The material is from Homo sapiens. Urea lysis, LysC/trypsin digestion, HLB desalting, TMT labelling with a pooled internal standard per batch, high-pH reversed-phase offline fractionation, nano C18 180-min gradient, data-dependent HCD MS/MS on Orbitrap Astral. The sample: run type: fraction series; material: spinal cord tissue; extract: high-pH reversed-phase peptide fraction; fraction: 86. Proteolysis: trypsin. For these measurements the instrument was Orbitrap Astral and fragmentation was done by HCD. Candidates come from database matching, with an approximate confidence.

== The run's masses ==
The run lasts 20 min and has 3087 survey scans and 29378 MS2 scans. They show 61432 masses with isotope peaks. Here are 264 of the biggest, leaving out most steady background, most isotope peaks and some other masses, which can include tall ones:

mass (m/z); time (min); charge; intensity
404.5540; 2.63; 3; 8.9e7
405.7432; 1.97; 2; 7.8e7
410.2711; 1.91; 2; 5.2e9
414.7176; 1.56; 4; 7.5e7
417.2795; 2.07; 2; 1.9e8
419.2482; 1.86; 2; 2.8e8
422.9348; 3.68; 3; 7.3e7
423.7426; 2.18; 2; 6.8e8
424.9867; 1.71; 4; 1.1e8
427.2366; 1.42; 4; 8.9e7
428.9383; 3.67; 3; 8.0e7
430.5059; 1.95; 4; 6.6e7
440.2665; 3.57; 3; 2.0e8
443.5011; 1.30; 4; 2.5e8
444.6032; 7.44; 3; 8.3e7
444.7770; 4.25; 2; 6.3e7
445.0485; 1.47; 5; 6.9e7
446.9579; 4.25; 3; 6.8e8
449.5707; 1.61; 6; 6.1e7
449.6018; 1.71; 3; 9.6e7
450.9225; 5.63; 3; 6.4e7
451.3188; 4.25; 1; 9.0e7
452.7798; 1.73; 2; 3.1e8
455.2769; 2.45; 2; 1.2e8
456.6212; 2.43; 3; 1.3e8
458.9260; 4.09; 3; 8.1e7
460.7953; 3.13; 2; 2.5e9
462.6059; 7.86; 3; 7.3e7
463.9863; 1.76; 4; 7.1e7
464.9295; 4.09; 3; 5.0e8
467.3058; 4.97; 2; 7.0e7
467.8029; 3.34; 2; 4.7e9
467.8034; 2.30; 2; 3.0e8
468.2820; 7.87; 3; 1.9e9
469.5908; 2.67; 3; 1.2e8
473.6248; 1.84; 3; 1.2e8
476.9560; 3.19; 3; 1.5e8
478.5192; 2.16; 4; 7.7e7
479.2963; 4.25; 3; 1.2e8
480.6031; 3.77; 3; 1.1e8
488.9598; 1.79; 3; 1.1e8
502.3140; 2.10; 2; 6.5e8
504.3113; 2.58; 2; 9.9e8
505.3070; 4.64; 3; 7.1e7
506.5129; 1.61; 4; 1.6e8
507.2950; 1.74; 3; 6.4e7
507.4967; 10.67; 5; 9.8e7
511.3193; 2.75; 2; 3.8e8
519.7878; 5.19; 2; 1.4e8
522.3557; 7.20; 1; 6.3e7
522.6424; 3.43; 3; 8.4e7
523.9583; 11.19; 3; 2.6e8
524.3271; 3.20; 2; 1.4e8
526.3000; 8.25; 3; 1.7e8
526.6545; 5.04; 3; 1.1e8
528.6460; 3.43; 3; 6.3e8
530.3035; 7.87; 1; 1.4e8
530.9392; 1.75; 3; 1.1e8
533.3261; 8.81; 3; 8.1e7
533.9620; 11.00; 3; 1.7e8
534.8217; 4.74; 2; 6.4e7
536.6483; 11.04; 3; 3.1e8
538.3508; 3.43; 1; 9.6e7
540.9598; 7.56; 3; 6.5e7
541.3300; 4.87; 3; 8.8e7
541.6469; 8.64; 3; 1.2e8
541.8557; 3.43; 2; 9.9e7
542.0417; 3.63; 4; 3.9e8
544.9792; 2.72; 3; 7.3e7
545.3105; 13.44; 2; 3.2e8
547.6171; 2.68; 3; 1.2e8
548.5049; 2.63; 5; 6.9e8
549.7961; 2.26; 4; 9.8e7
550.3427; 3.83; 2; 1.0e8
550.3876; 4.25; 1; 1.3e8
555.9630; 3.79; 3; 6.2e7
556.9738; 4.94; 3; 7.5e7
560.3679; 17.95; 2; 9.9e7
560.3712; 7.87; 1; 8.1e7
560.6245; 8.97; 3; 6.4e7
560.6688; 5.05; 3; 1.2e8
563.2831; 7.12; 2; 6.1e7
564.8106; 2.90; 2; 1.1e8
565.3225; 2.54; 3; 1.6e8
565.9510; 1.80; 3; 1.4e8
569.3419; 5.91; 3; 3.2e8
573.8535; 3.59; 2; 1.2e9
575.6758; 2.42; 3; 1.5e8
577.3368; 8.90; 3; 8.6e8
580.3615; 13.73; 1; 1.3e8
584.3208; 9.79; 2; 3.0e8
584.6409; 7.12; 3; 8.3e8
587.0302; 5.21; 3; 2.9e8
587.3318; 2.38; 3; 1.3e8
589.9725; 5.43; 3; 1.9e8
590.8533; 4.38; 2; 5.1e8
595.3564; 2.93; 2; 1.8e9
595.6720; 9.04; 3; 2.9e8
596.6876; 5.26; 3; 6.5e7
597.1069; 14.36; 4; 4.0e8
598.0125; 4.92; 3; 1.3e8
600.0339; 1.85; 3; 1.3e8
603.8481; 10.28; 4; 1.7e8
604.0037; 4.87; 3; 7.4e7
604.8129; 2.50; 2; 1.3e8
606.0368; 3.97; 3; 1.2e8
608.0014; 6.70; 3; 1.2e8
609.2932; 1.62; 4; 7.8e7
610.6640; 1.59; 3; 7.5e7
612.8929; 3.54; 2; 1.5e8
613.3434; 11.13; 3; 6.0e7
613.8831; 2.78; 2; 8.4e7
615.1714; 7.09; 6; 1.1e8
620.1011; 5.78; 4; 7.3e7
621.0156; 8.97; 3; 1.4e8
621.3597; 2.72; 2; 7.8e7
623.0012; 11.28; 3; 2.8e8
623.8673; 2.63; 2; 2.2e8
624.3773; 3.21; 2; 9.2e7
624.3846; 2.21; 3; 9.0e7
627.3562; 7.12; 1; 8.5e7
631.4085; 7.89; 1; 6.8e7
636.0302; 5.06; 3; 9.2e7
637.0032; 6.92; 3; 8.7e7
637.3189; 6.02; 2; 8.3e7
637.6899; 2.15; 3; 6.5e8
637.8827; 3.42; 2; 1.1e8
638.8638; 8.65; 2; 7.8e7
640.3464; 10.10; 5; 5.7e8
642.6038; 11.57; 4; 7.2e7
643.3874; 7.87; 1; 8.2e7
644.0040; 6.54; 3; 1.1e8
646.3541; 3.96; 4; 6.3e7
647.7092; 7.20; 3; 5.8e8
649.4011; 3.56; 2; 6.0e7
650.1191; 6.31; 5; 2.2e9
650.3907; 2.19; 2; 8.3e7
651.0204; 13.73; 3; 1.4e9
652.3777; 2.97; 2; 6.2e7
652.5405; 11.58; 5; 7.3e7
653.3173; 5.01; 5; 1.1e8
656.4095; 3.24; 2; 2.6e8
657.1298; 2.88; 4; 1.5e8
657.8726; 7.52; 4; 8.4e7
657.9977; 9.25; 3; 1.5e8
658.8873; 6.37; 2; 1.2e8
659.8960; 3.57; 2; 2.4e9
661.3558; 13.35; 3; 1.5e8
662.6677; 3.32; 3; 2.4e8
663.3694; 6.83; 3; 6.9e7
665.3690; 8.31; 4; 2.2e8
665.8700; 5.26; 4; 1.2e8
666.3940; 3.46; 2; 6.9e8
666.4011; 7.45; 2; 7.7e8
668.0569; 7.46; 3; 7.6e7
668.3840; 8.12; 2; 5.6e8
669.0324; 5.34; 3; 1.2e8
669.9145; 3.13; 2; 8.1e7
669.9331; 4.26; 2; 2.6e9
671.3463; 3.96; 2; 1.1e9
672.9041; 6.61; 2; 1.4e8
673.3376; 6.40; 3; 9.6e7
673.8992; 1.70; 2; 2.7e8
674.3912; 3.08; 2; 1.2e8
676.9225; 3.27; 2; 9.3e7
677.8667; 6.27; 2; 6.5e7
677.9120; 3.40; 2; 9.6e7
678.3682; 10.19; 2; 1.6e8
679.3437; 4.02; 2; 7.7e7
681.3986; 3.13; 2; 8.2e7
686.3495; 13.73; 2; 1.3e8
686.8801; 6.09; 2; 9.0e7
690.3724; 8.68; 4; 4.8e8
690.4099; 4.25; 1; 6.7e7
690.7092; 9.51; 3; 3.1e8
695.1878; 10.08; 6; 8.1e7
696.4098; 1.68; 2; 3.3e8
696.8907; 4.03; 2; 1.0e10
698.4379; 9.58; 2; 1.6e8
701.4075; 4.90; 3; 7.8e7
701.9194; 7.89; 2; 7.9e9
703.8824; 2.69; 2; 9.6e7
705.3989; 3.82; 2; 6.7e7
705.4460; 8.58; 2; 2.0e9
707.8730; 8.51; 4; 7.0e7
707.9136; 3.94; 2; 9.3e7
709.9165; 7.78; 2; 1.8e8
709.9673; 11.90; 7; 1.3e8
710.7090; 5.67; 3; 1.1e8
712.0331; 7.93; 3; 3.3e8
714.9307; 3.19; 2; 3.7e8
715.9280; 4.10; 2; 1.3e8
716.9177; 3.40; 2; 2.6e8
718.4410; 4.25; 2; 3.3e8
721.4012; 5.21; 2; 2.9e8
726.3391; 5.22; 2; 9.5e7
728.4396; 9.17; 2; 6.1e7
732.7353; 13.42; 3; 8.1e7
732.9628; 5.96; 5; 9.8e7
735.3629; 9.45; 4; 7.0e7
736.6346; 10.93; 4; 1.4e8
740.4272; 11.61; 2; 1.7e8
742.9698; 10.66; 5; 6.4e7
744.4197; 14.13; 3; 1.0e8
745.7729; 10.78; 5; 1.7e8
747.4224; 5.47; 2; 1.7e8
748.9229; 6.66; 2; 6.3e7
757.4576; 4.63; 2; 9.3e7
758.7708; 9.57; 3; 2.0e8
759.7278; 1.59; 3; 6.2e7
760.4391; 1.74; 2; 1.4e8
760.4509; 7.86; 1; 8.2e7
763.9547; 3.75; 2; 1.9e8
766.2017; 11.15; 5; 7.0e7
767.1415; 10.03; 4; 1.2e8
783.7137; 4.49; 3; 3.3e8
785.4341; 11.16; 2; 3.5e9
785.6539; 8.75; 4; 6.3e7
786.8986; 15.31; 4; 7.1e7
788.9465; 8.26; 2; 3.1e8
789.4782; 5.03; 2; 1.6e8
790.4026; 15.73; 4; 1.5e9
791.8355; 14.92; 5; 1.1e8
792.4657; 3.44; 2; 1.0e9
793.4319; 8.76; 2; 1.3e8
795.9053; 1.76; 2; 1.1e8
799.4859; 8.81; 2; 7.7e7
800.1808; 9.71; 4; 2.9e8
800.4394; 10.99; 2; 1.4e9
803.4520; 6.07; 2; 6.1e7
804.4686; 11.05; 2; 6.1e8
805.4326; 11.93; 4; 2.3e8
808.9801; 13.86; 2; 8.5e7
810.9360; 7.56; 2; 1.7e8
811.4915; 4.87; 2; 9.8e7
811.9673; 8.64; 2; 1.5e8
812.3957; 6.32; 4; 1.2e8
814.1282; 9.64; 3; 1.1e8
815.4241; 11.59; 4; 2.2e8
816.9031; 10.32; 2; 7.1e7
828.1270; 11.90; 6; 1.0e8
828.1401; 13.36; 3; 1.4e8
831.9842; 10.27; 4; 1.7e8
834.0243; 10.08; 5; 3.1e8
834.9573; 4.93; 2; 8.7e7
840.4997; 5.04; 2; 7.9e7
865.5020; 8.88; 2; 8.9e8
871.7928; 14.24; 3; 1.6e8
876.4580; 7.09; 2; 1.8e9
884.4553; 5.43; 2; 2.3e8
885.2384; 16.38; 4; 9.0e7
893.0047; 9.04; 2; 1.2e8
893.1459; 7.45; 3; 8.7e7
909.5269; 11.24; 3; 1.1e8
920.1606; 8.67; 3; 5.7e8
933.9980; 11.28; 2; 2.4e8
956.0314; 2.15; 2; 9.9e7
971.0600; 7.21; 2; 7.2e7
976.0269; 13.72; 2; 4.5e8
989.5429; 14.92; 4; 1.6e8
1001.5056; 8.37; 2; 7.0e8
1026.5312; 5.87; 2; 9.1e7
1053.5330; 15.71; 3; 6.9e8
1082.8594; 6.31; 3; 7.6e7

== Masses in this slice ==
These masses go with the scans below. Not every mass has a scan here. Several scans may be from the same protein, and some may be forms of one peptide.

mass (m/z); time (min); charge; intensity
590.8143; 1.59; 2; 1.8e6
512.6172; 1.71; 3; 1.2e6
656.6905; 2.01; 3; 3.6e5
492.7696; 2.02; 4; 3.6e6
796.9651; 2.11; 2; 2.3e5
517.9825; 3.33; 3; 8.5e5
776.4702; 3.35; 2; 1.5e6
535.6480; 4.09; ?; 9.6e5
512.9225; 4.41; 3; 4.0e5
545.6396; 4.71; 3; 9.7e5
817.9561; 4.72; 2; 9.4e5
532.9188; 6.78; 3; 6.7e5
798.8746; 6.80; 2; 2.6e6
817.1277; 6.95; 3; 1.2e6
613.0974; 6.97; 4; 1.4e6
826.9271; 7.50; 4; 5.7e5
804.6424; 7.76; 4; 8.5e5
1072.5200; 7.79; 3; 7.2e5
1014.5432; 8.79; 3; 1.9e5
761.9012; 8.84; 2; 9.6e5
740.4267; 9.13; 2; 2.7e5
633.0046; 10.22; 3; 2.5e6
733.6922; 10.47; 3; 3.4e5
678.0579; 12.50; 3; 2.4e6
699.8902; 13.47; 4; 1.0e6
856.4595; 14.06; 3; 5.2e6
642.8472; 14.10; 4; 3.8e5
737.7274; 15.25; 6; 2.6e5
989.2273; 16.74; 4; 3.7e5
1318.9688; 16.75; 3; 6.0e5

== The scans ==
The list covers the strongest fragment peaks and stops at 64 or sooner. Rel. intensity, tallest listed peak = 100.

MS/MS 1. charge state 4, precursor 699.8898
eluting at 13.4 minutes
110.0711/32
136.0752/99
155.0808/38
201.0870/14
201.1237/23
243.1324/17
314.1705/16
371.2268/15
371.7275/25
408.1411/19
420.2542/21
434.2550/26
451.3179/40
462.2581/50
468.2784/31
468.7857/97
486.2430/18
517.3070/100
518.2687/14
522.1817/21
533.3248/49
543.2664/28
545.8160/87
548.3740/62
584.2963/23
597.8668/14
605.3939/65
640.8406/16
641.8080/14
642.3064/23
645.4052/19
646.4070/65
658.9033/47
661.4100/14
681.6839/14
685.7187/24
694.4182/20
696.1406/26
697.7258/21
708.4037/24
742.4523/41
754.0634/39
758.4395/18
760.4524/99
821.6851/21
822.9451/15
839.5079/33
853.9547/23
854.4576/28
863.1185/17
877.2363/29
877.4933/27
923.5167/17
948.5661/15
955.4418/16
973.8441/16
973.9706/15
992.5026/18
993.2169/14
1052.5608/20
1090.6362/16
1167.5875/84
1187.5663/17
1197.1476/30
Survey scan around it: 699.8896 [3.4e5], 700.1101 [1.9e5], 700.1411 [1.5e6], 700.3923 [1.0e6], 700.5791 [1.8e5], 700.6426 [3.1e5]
Peak labels: 451.32 = y1 +K(tmtpro), 548.37 = y2 +P, 605.39 = y3 +G, 742.45 = y4 +H, 371.73 = y4^2, 839.51 = y5 +P, 420.25 = y5^2, 468.79 = y6^2 +P, 517.31 = y7^2 +P, 1090.64 = y8 +G, 545.82 = y8^2, 658.90 = y10^2 +LI, 694.42 = y11^2 +A, 434.26 = b1 +(tmtpro)-E, 533.32 = b2 +V, 646.41 = b3 +I, 760.45 = b4 +N, 923.52 = b5 +Y, 1052.56 = b6 +E, 1167.59 = b7 +D, 155.08 = int(GP), 201.09 = int(EA), 243.13 = int(IE), 314.17 = int(IEA), 408.14 = int(YED), 486.24 = int(PPPHG), 522.18 = int(NYED), 110.07 = imm(H), 136.08 = imm(Y)
Likeliest peptide: (tmtpro)-EVINYEDIEALIGPPPHGPK(tmtpro) - very strong, 99%

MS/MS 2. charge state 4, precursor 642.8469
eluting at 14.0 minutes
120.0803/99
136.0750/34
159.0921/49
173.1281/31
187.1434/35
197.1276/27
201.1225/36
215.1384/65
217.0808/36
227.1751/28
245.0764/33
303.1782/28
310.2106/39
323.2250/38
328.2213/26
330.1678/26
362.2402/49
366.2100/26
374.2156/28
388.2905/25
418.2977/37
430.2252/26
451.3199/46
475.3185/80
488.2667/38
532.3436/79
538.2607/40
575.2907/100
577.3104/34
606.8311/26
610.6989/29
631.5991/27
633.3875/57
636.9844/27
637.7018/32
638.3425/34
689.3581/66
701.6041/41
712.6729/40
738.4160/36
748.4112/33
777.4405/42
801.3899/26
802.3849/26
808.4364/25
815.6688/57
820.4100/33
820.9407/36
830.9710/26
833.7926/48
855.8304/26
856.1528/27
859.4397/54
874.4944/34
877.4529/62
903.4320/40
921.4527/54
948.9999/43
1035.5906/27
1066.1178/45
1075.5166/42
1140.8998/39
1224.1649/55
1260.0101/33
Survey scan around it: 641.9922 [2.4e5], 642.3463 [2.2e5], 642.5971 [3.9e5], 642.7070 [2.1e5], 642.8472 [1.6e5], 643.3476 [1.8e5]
Peak labels: 303.18 = y2 +QR, 374.22 = y3 +A, 362.24 = b1 +(tmtpro)-G, 475.32 = b2 +L, 532.34 = b3 +G, 633.39 = b4 +T, 748.41 = b5 +D, 877.45 = b6 +E, 801.39 = y7-H2O, 802.38 = y7-NH3, 903.43 = y8-NH3, 859.44 = b6-H2O, 1075.52 = b8-H2O, 310.21 = int(ILT-H2O), 328.22 = int(ILT), 330.17 = int(ESI)
Likeliest peptide: (tmtpro)-GLGTDEESILTLLTSRSN(deam)AQR with an M+2 precursor - strong, 90%

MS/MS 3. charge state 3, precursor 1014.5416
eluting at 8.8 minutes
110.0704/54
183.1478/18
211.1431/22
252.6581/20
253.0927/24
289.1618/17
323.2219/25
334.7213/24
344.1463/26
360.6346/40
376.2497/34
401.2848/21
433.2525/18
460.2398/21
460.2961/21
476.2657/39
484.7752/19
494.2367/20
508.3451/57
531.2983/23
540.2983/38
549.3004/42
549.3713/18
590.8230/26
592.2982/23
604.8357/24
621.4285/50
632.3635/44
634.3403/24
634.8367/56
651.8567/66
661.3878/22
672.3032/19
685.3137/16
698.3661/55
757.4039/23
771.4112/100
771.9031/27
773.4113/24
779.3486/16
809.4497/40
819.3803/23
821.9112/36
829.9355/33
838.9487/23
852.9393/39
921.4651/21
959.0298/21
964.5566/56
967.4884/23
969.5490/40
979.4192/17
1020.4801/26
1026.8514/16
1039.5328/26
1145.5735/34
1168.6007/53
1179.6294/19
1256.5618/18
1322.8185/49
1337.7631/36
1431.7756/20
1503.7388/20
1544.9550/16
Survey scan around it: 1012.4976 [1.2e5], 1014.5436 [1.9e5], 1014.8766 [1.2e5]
Peak labels: 508.35 = y2 +GK(tmtpro), 621.43 = y3 +L, 964.56 = y6 +DLD, 1337.76 = y9 +PLY, 376.25 = b1 +(tmtpro)-A, 632.36 = b3 +QQ, 969.55 = b6 +IHS, 549.30 = b7^2 +Q, 771.41 = b11^2, 852.94 = b12^2 +Y, 1039.53 = b15^2 +PLY, 433.25 = b5-NH3^2, 476.27 = b6-H2O^2, 540.30 = b7-H2O^2, 590.82 = b8-H2O^2, 634.34 = b9-H2O^2, 634.84 = b9-NH3^2, 698.37 = b10-H2O^2, 183.15 = int(PL-CO), 211.14 = int(PL), 344.15 = int(DLD), 110.07 = imm(H)
Likeliest peptide: (tmtpro)-AQQIHSQTSQQYPLYDLDLGK(tmtpro) - strong, 90%

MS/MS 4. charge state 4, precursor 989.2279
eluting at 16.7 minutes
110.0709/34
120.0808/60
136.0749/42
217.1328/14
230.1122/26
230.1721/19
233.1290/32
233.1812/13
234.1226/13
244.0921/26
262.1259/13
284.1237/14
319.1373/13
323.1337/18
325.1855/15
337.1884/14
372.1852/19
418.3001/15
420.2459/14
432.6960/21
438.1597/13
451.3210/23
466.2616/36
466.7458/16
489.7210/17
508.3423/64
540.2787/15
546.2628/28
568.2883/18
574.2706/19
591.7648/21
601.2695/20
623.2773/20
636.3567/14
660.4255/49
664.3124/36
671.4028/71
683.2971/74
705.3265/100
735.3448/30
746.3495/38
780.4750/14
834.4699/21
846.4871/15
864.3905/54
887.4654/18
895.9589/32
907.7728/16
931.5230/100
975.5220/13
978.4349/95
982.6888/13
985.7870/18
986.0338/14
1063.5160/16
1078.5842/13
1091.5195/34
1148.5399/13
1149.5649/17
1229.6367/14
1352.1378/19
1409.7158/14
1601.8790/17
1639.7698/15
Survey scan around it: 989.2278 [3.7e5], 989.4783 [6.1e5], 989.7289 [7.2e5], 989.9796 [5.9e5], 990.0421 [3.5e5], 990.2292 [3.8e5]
Peak labels: 451.32 = y1 +K(tmtpro), 508.34 = y2 +G, 671.40 = y3 +Y, 834.47 = y4 +Y, 931.52 = y5 +P, 466.26 = y5^2, 1078.58 = y6 +F, 420.25 = b1 +(tmtpro)-D, 664.31 = b3 +ED, 735.34 = b4 +A, 864.39 = b5 +E, 978.43 = b6 +N, 1091.52 = b7 +L, 1148.54 = b8 +G, 1639.77 = b12, 1149.56 = y17-NH3^2, 244.09 = int(EN), 284.12 = int(PAN(deam)), 120.08 = imm(F), 136.07 = imm(Y)
Likeliest peptide: (tmtpro)-DEDAENLGNFVMFPAN(deam)GNIDLMYFPYYGK(tmtpro) - moderate, 70%; (tmtpro)-DEDAENLGNFVMFPANGN(deam)IDLMYFPYYGK(tmtpro) - very weak, 15%

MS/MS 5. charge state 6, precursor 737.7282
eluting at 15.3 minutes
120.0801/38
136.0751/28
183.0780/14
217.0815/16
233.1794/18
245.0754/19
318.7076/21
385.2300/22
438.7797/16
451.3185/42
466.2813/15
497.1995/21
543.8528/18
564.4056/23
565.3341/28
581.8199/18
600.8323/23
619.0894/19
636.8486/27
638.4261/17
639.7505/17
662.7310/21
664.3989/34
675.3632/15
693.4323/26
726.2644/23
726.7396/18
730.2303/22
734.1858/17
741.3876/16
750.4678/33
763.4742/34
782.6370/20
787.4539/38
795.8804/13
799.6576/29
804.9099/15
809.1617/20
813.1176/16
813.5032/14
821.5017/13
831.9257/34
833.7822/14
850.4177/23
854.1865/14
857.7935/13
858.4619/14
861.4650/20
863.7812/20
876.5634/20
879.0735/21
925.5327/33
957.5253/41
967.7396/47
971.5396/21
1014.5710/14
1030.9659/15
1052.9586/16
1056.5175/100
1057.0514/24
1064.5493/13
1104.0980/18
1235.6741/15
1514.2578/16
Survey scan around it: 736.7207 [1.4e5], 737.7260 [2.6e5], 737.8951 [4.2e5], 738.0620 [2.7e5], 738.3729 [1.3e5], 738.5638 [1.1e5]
Peak labels: 451.32 = y1 +K(tmtpro), 564.41 = y2 +L, 750.47 = y4 +GE, 821.50 = y5 +A, 565.33 = b2 +(tmtpro)-M(ox)L, 664.40 = b3 +V, 763.47 = b4 +V, 876.56 = b5 +L, 787.45 = b11^2, 957.53 = b15^2, 466.28 = y6-H2O^2, 120.08 = imm(F)
Likeliest peptide: (tmtpro)-M(ox)LVVLLQANRDPDAGIDEAQVEQDAQALFQAGELK(tmtpro) with an M+1 precursor - strong, 90%

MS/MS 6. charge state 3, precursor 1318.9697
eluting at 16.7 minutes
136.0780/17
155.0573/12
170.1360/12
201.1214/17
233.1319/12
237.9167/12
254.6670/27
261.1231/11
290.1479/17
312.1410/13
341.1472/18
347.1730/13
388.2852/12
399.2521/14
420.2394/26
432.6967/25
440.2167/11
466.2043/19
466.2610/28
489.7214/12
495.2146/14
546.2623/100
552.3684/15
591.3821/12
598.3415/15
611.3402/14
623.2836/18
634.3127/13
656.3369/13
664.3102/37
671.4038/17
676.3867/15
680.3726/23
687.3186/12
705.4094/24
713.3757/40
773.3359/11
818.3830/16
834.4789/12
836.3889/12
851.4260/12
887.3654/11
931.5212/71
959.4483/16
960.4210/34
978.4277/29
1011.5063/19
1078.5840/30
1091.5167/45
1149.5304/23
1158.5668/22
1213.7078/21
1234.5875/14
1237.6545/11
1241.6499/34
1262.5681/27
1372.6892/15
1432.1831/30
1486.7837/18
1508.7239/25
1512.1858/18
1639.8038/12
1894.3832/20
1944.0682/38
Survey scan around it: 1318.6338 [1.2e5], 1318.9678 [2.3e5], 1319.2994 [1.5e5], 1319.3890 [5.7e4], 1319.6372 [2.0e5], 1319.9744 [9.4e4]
Peak labels: 671.40 = y3 +YGK(tmtpro), 834.48 = y4 +Y, 931.52 = y5 +P, 466.26 = y5^2, 1078.58 = y6 +F, 1241.65 = y7 +Y, 1372.69 = y8 +M, 1432.18 = y22^2, 420.24 = b1 +(tmtpro)-D, 664.31 = b3 +ED, 978.43 = b6 +AEN, 1091.52 = b7 +L, 1262.57 = b9 +GN, 1508.72 = b11 +FV, 960.42 = b6-H2O, 1234.59 = a9, 341.15 = int(PAN(deam)G), 136.08 = imm(Y)
Likeliest peptide: (tmtpro)-DEDAENLGNFVMFPAN(deam)GNIDLMYFPYYGK(tmtpro) with an M+1 precursor - moderate, 70%; (tmtpro)-DEDAENLGNFVMFPANGN(deam)IDLMYFPYYGK(tmtpro) with an M+1 precursor - very weak, 15%; (tmtpro)-DEDAENLGNFVMFPANGNIDLMYFPYYGK(tmtpro) with an M+2 precursor - very weak, 5%

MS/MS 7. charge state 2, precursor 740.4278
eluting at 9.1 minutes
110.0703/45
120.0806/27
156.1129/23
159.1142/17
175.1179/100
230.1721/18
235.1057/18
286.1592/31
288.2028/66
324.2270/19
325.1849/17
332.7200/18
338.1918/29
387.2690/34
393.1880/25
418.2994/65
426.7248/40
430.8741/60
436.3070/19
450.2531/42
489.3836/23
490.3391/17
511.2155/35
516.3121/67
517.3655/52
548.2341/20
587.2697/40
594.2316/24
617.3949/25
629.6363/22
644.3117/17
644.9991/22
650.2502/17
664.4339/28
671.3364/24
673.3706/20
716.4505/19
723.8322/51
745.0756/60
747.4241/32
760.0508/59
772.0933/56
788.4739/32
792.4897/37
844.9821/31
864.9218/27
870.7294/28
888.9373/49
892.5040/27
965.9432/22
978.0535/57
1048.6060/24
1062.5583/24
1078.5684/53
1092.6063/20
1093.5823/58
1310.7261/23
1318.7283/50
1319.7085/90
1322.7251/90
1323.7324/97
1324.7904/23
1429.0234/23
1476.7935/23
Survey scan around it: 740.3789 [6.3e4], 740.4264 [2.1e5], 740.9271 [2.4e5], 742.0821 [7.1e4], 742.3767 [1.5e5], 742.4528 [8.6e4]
Peak labels: 175.12 = y1 +R, 288.20 = y2 +L, 387.27 = y3 +V, 516.31 = y4 +E, 1062.56 = y9, 418.30 = b1 +(tmtpro)-L, 517.37 = b2 +V, 664.43 = b3 +F, 792.49 = b4 +Q, 1093.58 = b7 +GDE, 671.34 = y6-NH3, 120.08 = imm(F)
Likeliest peptide: (tmtpro)-LVFQGDEVLR - very strong, 99%

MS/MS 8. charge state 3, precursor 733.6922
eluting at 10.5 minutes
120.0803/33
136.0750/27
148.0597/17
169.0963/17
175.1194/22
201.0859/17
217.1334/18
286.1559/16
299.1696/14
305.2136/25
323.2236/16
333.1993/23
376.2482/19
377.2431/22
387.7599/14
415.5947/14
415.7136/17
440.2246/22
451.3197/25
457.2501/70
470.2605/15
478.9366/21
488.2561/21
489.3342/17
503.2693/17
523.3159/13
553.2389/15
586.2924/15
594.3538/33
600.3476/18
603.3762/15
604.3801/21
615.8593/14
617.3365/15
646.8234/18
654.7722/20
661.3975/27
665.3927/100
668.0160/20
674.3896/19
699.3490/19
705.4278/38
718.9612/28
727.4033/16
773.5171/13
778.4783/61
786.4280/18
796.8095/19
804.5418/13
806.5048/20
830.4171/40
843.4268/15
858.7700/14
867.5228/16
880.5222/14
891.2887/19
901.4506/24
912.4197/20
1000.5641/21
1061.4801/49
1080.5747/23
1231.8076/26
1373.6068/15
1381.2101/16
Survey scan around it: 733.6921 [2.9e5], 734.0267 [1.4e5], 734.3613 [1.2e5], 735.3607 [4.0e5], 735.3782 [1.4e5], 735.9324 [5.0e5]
Peak labels: 175.12 = y1 +R, 457.25 = y4 +PGQ, 586.29 = y5 +E, 830.42 = y7 +PF, 415.71 = y7^2, 901.45 = y8 +A, 1061.48 = y9 +C(cam), 912.42 = y16^2, 376.25 = b1 +(tmtpro)-A, 523.32 = b2 +F, 594.35 = b3 +A, 665.39 = b4 +A, 778.48 = b5 +L, 286.16 = y2-NH3, 440.22 = y4-NH3, 120.08 = imm(F), 305.21 = intact tag
Likeliest peptide: (tmtpro)-AFAALAEC(cam)C(cam)APFEPGQR - very strong, 99%

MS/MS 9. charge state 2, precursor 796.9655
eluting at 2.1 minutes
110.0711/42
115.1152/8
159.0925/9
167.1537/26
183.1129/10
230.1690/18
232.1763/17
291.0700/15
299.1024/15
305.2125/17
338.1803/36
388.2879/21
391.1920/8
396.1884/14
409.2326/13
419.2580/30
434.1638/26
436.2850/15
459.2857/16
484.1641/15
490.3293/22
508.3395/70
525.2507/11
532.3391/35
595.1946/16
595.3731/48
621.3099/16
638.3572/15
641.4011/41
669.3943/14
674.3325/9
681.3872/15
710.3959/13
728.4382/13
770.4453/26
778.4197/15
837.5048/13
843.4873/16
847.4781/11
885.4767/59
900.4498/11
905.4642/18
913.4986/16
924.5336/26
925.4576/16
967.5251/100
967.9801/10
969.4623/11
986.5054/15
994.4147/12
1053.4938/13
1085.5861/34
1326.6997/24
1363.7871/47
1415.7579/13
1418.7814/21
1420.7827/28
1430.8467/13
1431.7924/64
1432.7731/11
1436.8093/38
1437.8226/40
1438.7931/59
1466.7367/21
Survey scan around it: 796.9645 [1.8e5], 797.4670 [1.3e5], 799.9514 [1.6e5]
Peak labels: 508.34 = y2 +GK(tmtpro), 595.37 = y3 +S, 837.50 = y5 +EI, 924.53 = y6 +S, 419.26 = b1 +(tmtpro)-N, 532.34 = b2 +L, 669.39 = b3 +H, 885.48 = b5 +SE, 1085.59 = b7 +IS, 490.33 = y2-H2O, 641.40 = a3, 338.18 = int(LHS), 110.07 = imm(H), 305.21 = intact tag
Likeliest peptide: (tmtpro)-NLHSEISGK(tmtpro) - very strong, 99%

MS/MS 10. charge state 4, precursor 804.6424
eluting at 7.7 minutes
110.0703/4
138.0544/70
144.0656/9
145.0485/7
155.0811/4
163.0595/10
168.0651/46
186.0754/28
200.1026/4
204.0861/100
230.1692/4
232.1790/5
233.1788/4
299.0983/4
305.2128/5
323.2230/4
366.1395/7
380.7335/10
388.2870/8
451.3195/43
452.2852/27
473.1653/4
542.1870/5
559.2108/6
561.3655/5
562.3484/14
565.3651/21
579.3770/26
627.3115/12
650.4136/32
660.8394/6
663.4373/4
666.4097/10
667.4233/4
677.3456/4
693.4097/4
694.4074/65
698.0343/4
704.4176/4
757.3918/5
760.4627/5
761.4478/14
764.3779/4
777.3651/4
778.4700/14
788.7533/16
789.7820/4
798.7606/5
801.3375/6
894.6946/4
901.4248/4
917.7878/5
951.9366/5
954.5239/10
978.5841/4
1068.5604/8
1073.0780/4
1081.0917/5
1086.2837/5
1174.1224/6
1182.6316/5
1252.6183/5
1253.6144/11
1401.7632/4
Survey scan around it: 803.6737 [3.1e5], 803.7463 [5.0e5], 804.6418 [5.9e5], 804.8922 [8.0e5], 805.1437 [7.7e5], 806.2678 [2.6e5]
Peak labels: 451.32 = y1 +K(tmtpro), 579.38 = y2 +Q, 650.41 = y3 +A, 778.47 = y4 +Q, 978.58 = y6 +SI, 452.29 = b1 +(tmtpro)-F, 565.37 = b2 +L, 694.41 = b3 +E, 954.52 = b5 +PY, 1068.56 = b6 +N, 561.37 = y2-H2O, 562.35 = y2-NH3, 760.46 = y4-H2O, 761.45 = y4-NH3, 677.35 = y9-NH3^2, 1252.62 = b8-H2O, 666.41 = a3, 138.05 = ox HexNAc fragment, 144.07 = ox HexNAc fragment, 168.07 = ox HexNAc-2H2O, 186.08 = ox HexNAc-H2O, 204.09 = ox HexNAc, 366.14 = ox HexHexNAc, 788.75 = Y1^3, 1081.09 = Y0^2, 1182.63 = Y1^2, 200.10 = int(QA), 305.21 = intact tag
Likeliest peptide: (tmtpro)-FLEPYN(HexNAc2Hex4)DSIQAQK(tmtpro) - strong, 90%

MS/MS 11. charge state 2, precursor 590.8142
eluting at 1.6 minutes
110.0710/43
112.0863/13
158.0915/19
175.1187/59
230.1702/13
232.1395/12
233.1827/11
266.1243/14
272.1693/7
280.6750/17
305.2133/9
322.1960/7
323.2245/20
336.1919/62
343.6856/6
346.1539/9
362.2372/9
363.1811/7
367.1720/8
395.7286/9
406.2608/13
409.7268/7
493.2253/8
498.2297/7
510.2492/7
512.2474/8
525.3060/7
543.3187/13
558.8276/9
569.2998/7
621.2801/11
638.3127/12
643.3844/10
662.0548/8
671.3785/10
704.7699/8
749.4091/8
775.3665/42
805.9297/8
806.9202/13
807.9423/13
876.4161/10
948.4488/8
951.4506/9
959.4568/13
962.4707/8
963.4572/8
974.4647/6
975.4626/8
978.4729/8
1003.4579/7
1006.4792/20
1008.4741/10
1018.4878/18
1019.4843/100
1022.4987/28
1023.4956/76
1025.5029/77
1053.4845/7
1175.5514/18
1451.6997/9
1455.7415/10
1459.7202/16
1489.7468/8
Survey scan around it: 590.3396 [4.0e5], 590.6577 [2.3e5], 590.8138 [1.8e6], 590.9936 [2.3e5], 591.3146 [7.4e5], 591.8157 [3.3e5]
Peak labels: 175.12 = y1 +R, 232.14 = y2 +G, 363.18 = y3 +M, 510.25 = y4 +F, 638.31 = y5 +Q, 775.37 = y6 +H, 406.26 = b1 +(tmtpro)-T, 543.32 = b2 +H, 671.38 = b3 +Q, 409.73 = b4^2 +F, 158.09 = y1-NH3, 346.15 = y3-NH3, 493.23 = y4-NH3, 621.28 = y5-NH3, 525.31 = b2-H2O, 643.38 = a3, 110.07 = imm(H), 112.09 = imm(R-NH3), 305.21 = intact tag
Likeliest peptide: (tmtpro)-THQFMGR - very strong, 99%

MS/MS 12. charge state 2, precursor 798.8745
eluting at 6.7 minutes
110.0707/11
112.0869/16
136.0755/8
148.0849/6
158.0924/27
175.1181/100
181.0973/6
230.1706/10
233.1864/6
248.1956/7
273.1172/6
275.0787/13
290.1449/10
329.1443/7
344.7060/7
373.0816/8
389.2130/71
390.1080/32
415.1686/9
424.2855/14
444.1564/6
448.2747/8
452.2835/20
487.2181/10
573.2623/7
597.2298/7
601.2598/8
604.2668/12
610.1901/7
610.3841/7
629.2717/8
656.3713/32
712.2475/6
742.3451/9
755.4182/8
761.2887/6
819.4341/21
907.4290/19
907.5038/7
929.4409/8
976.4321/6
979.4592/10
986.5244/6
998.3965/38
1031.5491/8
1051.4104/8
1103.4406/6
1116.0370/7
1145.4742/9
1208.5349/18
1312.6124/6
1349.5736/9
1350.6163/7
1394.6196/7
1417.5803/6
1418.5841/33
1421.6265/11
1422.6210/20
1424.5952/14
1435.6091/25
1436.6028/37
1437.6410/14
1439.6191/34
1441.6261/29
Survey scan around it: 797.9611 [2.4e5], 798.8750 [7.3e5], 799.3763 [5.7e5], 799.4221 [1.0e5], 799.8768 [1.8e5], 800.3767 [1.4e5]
Peak labels: 175.12 = y1 +R, 290.14 = y2 +D, 389.21 = y3 +V, 998.40 = y8, 1145.47 = y9 +F, 452.28 = b1 +(tmtpro)-F, 656.37 = b3 +FG, 819.43 = b4 +Y, 979.46 = b5 +C(cam), 1208.53 = b7 +ND, 1422.62 = b9 +VD, 158.09 = y1-NH3, 273.12 = y2-NH3, 487.22 = y4-NH3, 601.26 = y5-NH3, 761.29 = y6-NH3, 424.29 = a1, 275.08 = int(C(cam)N), 329.14 = int(NDV), 390.11 = int(C(cam)ND), 112.09 = imm(R-NH3), 136.08 = imm(Y)
Likeliest peptide: (tmtpro)-FFGYC(cam)NDVDR - very strong, 99%

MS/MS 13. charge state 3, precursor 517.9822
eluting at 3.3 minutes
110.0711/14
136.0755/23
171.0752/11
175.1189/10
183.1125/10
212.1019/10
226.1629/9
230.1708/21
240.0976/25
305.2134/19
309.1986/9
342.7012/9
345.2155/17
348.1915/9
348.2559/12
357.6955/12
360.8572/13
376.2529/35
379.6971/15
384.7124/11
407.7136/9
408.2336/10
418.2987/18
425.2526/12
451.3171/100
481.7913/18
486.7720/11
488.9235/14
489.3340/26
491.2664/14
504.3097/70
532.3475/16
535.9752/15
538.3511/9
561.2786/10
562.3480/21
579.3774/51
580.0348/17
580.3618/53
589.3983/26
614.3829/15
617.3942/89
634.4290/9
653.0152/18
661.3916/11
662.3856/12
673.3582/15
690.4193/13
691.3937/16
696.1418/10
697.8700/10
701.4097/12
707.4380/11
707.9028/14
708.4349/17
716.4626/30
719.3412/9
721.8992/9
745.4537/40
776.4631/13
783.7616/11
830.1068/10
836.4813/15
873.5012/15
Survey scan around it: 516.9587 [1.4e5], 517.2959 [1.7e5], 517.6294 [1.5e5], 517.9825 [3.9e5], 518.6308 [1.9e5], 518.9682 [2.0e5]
Peak labels: 451.32 = y1 +K(tmtpro), 226.16 = y1^2, 579.38 = y2 +Q, 707.44 = y3 +Q, 836.48 = y4 +E, 376.25 = b1 +(tmtpro)-A, 504.31 = b2 +Q, 617.39 = b3 +L, 716.46 = b4 +V, 562.35 = y2-NH3, 690.42 = y3-NH3, 348.26 = a1, 589.40 = a3, 305.21 = intact tag
Likeliest peptide: (tmtpro)-AQLVEQQK(tmtpro) - very strong, 99%

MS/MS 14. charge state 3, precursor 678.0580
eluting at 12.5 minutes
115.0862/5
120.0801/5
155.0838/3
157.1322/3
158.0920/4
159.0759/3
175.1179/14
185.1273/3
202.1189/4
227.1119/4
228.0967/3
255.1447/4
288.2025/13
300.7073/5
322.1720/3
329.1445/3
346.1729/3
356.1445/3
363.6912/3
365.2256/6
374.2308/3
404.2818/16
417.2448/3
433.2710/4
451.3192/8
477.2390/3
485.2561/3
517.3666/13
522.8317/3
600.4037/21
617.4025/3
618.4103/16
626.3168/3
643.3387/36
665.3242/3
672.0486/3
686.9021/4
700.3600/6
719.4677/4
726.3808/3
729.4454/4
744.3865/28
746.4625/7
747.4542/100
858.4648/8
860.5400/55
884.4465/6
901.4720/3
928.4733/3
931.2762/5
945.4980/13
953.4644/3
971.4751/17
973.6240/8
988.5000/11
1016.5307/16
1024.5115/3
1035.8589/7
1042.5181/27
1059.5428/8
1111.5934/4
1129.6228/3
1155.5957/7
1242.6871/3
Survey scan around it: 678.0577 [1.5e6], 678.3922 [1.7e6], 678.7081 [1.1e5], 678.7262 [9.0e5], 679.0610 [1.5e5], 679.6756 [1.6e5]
Peak labels: 175.12 = y1 +R, 288.20 = y2 +L, 417.24 = y3 +E, 643.34 = y5 +PE, 322.17 = y5^2, 744.39 = y6 +T, 901.47 = y7 +R(cit), 988.50 = y8 +S, 1059.54 = y9 +A, 404.28 = b1 +(tmtpro)-V, 517.37 = b2 +L, 618.41 = b3 +T, 747.45 = b4 +E, 860.54 = b5 +I, 973.62 = b6 +I, 158.09 = y1-NH3, 626.32 = y5-NH3, 726.38 = y6-H2O, 363.69 = y6-H2O^2, 884.45 = y7-NH3, 971.48 = y8-NH3, 1042.52 = y9-NH3, 1155.60 = y10-NH3, 600.40 = b3-H2O, 729.45 = b4-H2O, 686.90 = b10-NH3^2, 672.05 = p-H2O^3, 157.13 = int(IA-CO), 159.08 = int(AS), 185.13 = int(IA), 346.17 = int(SR(cit)T), 356.14 = int(PEE)
Likeliest peptide: (tmtpro)-VLTEIIASR(cit)TPEELR - strong, 90%

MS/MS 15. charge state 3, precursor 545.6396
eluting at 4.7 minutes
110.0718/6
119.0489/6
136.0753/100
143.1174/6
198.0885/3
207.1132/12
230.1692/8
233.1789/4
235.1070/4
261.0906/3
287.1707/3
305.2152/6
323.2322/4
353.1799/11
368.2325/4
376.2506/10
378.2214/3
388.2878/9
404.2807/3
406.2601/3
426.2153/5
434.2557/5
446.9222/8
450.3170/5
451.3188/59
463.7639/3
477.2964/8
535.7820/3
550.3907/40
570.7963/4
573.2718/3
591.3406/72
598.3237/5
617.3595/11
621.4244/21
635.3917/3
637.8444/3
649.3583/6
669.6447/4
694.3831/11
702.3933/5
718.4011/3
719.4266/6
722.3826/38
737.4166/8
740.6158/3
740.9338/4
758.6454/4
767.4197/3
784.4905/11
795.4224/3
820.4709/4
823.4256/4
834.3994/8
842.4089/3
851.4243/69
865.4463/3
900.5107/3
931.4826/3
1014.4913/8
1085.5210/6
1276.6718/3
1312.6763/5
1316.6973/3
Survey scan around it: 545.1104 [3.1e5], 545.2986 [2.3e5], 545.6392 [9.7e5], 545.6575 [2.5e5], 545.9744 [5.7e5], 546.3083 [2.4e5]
Peak labels: 451.32 = y1 +K(tmtpro), 550.39 = y2 +V, 621.42 = y3 +A, 784.49 = y4 +Y, 376.25 = b1 +(tmtpro)-A, 477.30 = b2 +T, 591.34 = b3 +N, 722.38 = b4 +M, 851.42 = b5 +E, 1014.49 = b6 +Y, 1085.52 = b7 +A, 834.40 = b5-NH3, 694.38 = a4, 823.43 = a5, 207.11 = int(YA-CO), 235.11 = int(YA), 261.09 = int(ME), 136.08 = imm(Y), 305.22 = intact tag
Likeliest peptide: (tmtpro)-ATNMEYAVK(tmtpro) - very strong, 99%

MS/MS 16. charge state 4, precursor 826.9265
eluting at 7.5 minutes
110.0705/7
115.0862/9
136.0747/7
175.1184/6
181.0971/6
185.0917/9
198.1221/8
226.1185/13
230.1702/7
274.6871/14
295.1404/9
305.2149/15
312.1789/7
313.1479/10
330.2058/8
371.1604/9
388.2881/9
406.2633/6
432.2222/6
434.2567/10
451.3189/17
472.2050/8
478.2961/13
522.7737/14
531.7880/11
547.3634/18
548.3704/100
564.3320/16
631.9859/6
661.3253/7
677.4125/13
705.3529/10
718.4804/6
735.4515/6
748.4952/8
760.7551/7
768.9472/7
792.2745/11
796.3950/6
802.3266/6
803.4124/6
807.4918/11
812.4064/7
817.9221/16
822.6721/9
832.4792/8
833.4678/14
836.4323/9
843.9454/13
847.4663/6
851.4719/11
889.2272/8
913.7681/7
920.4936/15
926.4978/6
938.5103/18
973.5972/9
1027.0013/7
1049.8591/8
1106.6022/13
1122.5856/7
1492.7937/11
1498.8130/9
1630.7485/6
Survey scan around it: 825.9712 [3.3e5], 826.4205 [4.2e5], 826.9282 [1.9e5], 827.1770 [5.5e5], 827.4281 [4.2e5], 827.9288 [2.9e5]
Peak labels: 451.32 = y1 +K(tmtpro), 548.37 = y2 +P, 274.69 = y2^2, 748.50 = y4 +SL, 973.60 = y6 +PQ, 406.26 = b1 +(tmtpro)-T, 564.33 = b3 +AS, 677.41 = b4 +I, 851.47 = b6 +SS, 938.51 = b7 +S, 1122.59 = b9 +PS, 478.30 = y6-H2O^2, 833.47 = b6-H2O, 920.49 = b7-H2O, 822.67 = p-NH3^4, 295.14 = int(PQS-H2O), 313.15 = int(PQS), 472.21 = int(PSEGT), 136.07 = imm(Y), 305.21 = intact tag
Likeliest peptide: (tmtpro)-TASISSSPSEGTPTVGSYGC(cam)TPQSLPK(tmtpro) - strong, 90%

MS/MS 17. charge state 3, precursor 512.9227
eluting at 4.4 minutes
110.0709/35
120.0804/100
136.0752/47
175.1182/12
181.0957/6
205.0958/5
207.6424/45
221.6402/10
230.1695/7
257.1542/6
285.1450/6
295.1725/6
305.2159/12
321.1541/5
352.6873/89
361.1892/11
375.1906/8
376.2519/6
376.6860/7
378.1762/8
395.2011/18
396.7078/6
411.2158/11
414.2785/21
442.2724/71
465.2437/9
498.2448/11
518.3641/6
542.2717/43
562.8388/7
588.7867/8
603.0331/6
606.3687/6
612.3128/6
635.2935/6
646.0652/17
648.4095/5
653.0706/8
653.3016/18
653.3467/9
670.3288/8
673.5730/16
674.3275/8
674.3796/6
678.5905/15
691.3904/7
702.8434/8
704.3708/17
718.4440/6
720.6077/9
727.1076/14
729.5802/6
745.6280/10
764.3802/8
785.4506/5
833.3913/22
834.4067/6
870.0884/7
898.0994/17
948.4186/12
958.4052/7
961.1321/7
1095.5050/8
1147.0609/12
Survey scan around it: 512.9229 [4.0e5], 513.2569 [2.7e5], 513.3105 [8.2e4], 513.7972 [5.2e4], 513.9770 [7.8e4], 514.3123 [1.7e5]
Peak labels: 175.12 = y1 +R, 395.20 = y3 +GY, 542.27 = y4 +F, 670.33 = y5 +Q, 833.39 = y6 +Y, 948.42 = y7 +D, 442.27 = b1 +(tmtpro)-H, 221.64 = b1^2, 295.17 = b2^2 +F, 704.37 = b3 +D, 352.69 = b3^2, 498.24 = b5^2 +YQ, 321.15 = y2-NH3, 378.18 = y3-NH3, 653.30 = y5-NH3, 414.28 = a1, 205.10 = int(FG), 110.07 = imm(H), 120.08 = imm(F), 136.08 = imm(Y), 305.22 = intact tag
Likeliest peptide: (tmtpro)-HFDYQFGYR - very strong, 99%

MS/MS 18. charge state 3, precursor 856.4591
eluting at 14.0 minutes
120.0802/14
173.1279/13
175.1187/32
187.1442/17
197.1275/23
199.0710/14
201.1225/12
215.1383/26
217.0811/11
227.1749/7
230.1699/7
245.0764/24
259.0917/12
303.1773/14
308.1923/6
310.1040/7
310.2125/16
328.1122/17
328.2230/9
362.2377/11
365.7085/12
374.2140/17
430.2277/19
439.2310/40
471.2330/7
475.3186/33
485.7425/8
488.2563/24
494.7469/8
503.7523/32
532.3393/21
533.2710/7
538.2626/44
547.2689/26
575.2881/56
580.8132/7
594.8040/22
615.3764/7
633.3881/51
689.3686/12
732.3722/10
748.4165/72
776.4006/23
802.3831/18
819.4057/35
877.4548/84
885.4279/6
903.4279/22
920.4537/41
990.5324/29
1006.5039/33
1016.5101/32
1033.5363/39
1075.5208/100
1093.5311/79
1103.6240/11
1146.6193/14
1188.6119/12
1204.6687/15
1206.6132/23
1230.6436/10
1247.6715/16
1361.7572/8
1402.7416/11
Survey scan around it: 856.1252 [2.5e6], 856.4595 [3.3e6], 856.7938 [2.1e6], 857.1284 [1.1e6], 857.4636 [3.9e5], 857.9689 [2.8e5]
Peak labels: 175.12 = y1 +R, 303.18 = y2 +Q, 374.21 = y3 +A, 732.37 = y6 +RSN(deam), 819.41 = y7 +S, 920.45 = y8 +T, 1033.54 = y9 +L, 1146.62 = y10 +L, 1247.67 = y11 +T, 362.24 = b1 +(tmtpro)-G, 475.32 = b2 +L, 532.34 = b3 +G, 633.39 = b4 +T, 748.42 = b5 +D, 877.45 = b6 +E, 1006.50 = b7 +E, 1093.53 = b8 +S, 1206.61 = b9 +I, 471.23 = y4-H2O, 802.38 = y7-NH3, 903.43 = y8-NH3, 1016.51 = y9-NH3, 1230.64 = y11-NH3, 615.38 = b4-H2O, 1075.52 = b8-H2O, 1188.61 = b9-H2O, 1402.74 = b11-H2O, 173.13 = int(SI-CO), 187.14 = int(LT-CO), 197.13 = int(LT-H2O), 199.07 = int(TD-H2O), 201.12 = int(SI), 215.14 = int(LT), 217.08 = int(TD), 227.17 = int(IL), 245.08 = int(DE), 259.09 = int(EE), 310.21 = int(ILT-H2O), 328.22 = int(ILT)
Likeliest peptide: (tmtpro)-GLGTDEESILTLLTSRSN(deam)AQR with an M+1 precursor - strong, 90%

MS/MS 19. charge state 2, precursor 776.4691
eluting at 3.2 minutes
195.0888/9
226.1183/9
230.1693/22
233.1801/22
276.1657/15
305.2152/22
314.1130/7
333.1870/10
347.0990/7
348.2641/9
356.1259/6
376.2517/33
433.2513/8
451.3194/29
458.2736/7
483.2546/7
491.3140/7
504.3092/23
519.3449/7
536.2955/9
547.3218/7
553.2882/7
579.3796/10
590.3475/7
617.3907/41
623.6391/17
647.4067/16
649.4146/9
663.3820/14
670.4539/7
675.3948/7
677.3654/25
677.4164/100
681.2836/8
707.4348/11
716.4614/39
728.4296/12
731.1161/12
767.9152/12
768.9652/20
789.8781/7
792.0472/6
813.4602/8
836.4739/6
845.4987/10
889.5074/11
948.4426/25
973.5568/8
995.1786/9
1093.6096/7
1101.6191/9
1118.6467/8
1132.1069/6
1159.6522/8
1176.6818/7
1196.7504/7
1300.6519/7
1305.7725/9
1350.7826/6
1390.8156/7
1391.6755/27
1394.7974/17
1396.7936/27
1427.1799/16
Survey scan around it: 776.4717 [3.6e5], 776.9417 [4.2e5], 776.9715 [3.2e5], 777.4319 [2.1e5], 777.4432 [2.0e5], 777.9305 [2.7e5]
The same neutral mass as scan 13, in a different charge state and at about the same time. The peaks in common include scan 13's b1, b2, b3, b4, y1, y2, y3 and y4.
Peak labels: 451.32 = y1 +K(tmtpro), 579.38 = y2 +Q, 707.43 = y3 +Q, 836.47 = y4 +E, 1176.68 = y7 +QLV, 376.25 = b1 +(tmtpro)-A, 504.31 = b2 +Q, 617.39 = b3 +L, 716.46 = b4 +V, 845.50 = b5 +E, 973.56 = b6 +Q, 1101.62 = b7 +Q, 1159.65 = y7-NH3, 305.22 = intact tag
Likeliest peptide: (tmtpro)-AQLVEQQK(tmtpro) - very strong, 99%

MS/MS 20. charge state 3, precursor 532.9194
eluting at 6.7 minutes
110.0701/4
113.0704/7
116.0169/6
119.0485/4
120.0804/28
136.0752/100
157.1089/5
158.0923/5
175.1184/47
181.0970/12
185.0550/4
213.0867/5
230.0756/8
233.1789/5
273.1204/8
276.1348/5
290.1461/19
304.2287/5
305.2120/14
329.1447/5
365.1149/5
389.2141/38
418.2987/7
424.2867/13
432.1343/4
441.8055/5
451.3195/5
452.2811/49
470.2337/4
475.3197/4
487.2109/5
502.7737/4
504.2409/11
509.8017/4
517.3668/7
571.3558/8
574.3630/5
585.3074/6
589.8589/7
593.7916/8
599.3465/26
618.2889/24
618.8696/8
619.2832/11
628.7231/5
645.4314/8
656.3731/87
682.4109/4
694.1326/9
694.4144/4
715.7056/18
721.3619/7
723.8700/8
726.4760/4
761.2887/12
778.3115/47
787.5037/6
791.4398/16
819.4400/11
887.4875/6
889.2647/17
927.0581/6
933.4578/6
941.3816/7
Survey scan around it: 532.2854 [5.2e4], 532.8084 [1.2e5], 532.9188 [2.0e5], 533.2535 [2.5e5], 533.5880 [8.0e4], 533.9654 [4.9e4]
Same neutral mass as scan 12, in a different charge state and at about the same time. Shared peaks include that scan's b1, b3, b4, y1, y2 and y3.
Peak labels: 175.12 = y1 +R, 290.15 = y2 +D, 389.21 = y3 +V, 504.24 = y4 +D, 618.29 = y5 +N, 778.31 = y6 +C(cam), 941.38 = y7 +Y, 452.28 = b1 +(tmtpro)-F, 599.35 = b2 +F, 656.37 = b3 +G, 819.44 = b4 +Y, 157.11 = y1-H2O, 158.09 = y1-NH3, 273.12 = y2-NH3, 487.21 = y4-NH3, 761.29 = y6-NH3, 424.29 = a1, 571.36 = a2, 791.44 = a4, 230.08 = int(ND), 329.14 = int(NDV), 120.08 = imm(F), 136.08 = imm(Y), 305.21 = intact tag
Likeliest peptide: (tmtpro)-FFGYC(cam)NDVDR - very strong, 99%

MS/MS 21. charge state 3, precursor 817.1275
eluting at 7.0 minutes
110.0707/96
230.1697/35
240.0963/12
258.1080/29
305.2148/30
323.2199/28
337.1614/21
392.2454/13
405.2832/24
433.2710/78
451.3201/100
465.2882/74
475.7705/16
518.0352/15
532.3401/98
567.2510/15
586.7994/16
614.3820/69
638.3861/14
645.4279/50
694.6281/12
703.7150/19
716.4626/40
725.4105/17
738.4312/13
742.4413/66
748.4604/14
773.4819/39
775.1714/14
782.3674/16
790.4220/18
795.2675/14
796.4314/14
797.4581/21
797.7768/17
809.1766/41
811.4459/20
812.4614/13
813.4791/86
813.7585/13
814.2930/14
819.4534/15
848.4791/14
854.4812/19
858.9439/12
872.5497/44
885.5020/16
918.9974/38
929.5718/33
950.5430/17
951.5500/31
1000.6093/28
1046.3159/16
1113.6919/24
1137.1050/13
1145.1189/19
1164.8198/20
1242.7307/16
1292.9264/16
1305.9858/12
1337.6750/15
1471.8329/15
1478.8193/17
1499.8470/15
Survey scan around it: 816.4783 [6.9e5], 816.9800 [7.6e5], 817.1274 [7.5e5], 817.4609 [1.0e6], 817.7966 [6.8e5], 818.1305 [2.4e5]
Peak labels: 451.32 = y1 +K(tmtpro), 614.38 = y2 +Y, 742.44 = y3 +Q, 813.48 = y4 +A, 950.54 = y5 +H, 475.77 = y5^2, 433.27 = b1 +(tmtpro)-Q, 532.34 = b2 +V, 645.43 = b3 +I, 716.46 = b4 +A, 773.48 = b5 +G, 872.55 = b6 +V, 929.57 = b7 +G, 1000.61 = b8 +A, 1113.69 = b9 +L, 1242.73 = b10 +E, 1499.85 = b12 +QE, 854.48 = b14^2 +HA, 725.41 = y3-NH3, 858.94 = y13-NH3^2, 405.28 = a1, 1471.83 = a12, 811.45 = p-NH3^3, 240.10 = int(EQ-H2O), 258.11 = int(EQ), 337.16 = int(HAQ), 110.07 = imm(H), 305.21 = intact tag
Likeliest peptide: (tmtpro)-QVIAGVGALEQEHAQYK(tmtpro) - very strong, 99%

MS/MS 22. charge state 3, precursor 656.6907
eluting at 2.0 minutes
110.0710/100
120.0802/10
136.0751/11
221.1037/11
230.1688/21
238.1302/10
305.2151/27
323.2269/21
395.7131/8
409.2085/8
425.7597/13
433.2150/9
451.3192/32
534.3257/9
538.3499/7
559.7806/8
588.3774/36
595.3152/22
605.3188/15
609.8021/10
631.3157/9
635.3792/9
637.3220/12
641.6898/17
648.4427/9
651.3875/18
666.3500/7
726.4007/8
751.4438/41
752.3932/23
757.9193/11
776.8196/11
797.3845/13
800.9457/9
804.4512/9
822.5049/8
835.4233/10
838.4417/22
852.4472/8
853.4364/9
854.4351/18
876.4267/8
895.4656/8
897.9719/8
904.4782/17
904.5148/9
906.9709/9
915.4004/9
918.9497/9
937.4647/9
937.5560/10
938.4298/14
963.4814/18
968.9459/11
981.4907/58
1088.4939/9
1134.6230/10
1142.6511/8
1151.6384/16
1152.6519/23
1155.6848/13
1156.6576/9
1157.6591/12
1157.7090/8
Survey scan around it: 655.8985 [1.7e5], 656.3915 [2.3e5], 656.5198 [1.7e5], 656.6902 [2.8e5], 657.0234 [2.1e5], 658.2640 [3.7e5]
Peak labels: 451.32 = y1 +K(tmtpro), 588.38 = y2 +H, 751.44 = y3 +Y, 425.76 = y4^2 +V, 605.32 = b3 +(tmtpro)-ENG, 752.39 = b4 +F, 853.44 = b5 +T, 981.49 = b6 +Q, 559.78 = b7^2 +H, 835.42 = b5-H2O, 963.48 = b6-H2O, 110.07 = imm(H), 120.08 = imm(F), 136.08 = imm(Y), 305.22 = intact tag
Likeliest peptide: (tmtpro)-ENGFTQHVYHK(tmtpro) - very strong, 99%

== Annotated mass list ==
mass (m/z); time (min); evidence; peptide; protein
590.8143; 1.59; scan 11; (tmtpro)-THQFMGR; ATP1B2
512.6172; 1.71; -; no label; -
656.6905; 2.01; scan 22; (tmtpro)-ENGFTQHVYHK(tmtpro); LARP1
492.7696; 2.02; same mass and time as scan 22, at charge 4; (tmtpro)-ENGFTQHVYHK(tmtpro); LARP1
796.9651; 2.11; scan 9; (tmtpro)-NLHSEISGK(tmtpro); DSP
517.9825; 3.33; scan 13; (tmtpro)-AQLVEQQK(tmtpro); SRGAP1
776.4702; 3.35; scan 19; (tmtpro)-AQLVEQQK(tmtpro); SRGAP1
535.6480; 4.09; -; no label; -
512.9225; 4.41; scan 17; (tmtpro)-HFDYQFGYR; LARP1
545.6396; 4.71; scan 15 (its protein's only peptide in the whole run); (tmtpro)-ATNMEYAVK(tmtpro); RPS6KA1 (rests on one peptide)
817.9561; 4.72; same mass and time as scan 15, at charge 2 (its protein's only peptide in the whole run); (tmtpro)-ATNMEYAVK(tmtpro); RPS6KA1 (rests on one peptide)
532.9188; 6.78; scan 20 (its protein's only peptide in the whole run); (tmtpro)-FFGYC(cam)NDVDR; CMC2 (rests on one peptide)
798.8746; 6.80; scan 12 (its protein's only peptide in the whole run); (tmtpro)-FFGYC(cam)NDVDR; CMC2 (rests on one peptide)
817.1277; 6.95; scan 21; (tmtpro)-QVIAGVGALEQEHAQYK(tmtpro); RASA3
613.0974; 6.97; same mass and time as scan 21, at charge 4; (tmtpro)-QVIAGVGALEQEHAQYK(tmtpro); RASA3
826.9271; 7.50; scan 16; (tmtpro)-TASISSSPSEGTPTVGSYGC(cam)TPQSLPK(tmtpro); LARP1
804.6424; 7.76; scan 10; (tmtpro)-FLEPYN(HexNAc2Hex4)DSIQAQK(tmtpro); ATP1B2
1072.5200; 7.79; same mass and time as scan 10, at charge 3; (tmtpro)-FLEPYN(HexNAc2Hex4)DSIQAQK(tmtpro); ATP1B2
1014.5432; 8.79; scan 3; (tmtpro)-AQQIHSQTSQQYPLYDLDLGK(tmtpro); DSP
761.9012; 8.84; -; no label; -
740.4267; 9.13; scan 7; (tmtpro)-LVFQGDEVLR; GMIP
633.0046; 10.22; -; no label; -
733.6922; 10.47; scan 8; (tmtpro)-AFAALAEC(cam)C(cam)APFEPGQR; GMIP
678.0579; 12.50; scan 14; (tmtpro)-VLTEIIASR(cit)TPEELR; ANXA5
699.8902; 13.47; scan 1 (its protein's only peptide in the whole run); (tmtpro)-EVINYEDIEALIGPPPHGPK(tmtpro); SPG7 (rests on one peptide)
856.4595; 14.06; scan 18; (tmtpro)-GLGTDEESILTLLTSRSN(deam)AQR with an M+1 precursor; ANXA5
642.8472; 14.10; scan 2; (tmtpro)-GLGTDEESILTLLTSRSN(deam)AQR with an M+2 precursor; ANXA5
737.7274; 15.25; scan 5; (tmtpro)-M(ox)LVVLLQANRDPDAGIDEAQVEQDAQALFQAGELK(tmtpro) with an M+1 precursor; ANXA5
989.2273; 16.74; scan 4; (tmtpro)-DEDAENLGNFVMFPAN(deam)GNIDLMYFPYYGK(tmtpro) (uncertain); ATP1B2
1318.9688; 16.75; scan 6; (tmtpro)-DEDAENLGNFVMFPAN(deam)GNIDLMYFPYYGK(tmtpro) with an M+1 precursor (uncertain); ATP1B2

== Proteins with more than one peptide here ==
- Scans 2, 5, 14 and 18: 3 peptides of Annexin A5 (ANXA5, P08758). These scans cover residues 30-50, 109-123 and 152-186 of its 320 residues.
- Scans 3 and 9: 2 peptides of Desmoplakin (DSP, P15924). These scans cover residues 835-855 and 932-940 of its 2871 residues.
- Scans 4, 6, 10 and 11: 3 peptides of Sodium/potassium-transporting ATPase subunit beta-2 (ATP1B2, P14415). These scans cover residues 26-32, 113-125 and 205-233 of its 290 residues.
- Scans 7 and 8: 2 peptides of GEM-interacting protein (GMIP, Q9P107). These scans cover residues 299-308 and 328-344 of its 970 residues.
- Scans 16, 17 and 22: 3 peptides of La-related protein 1 (LARP1, Q6PKG0). These scans cover residues 358-366, 845-871 and 882-892 of its 1096 residues.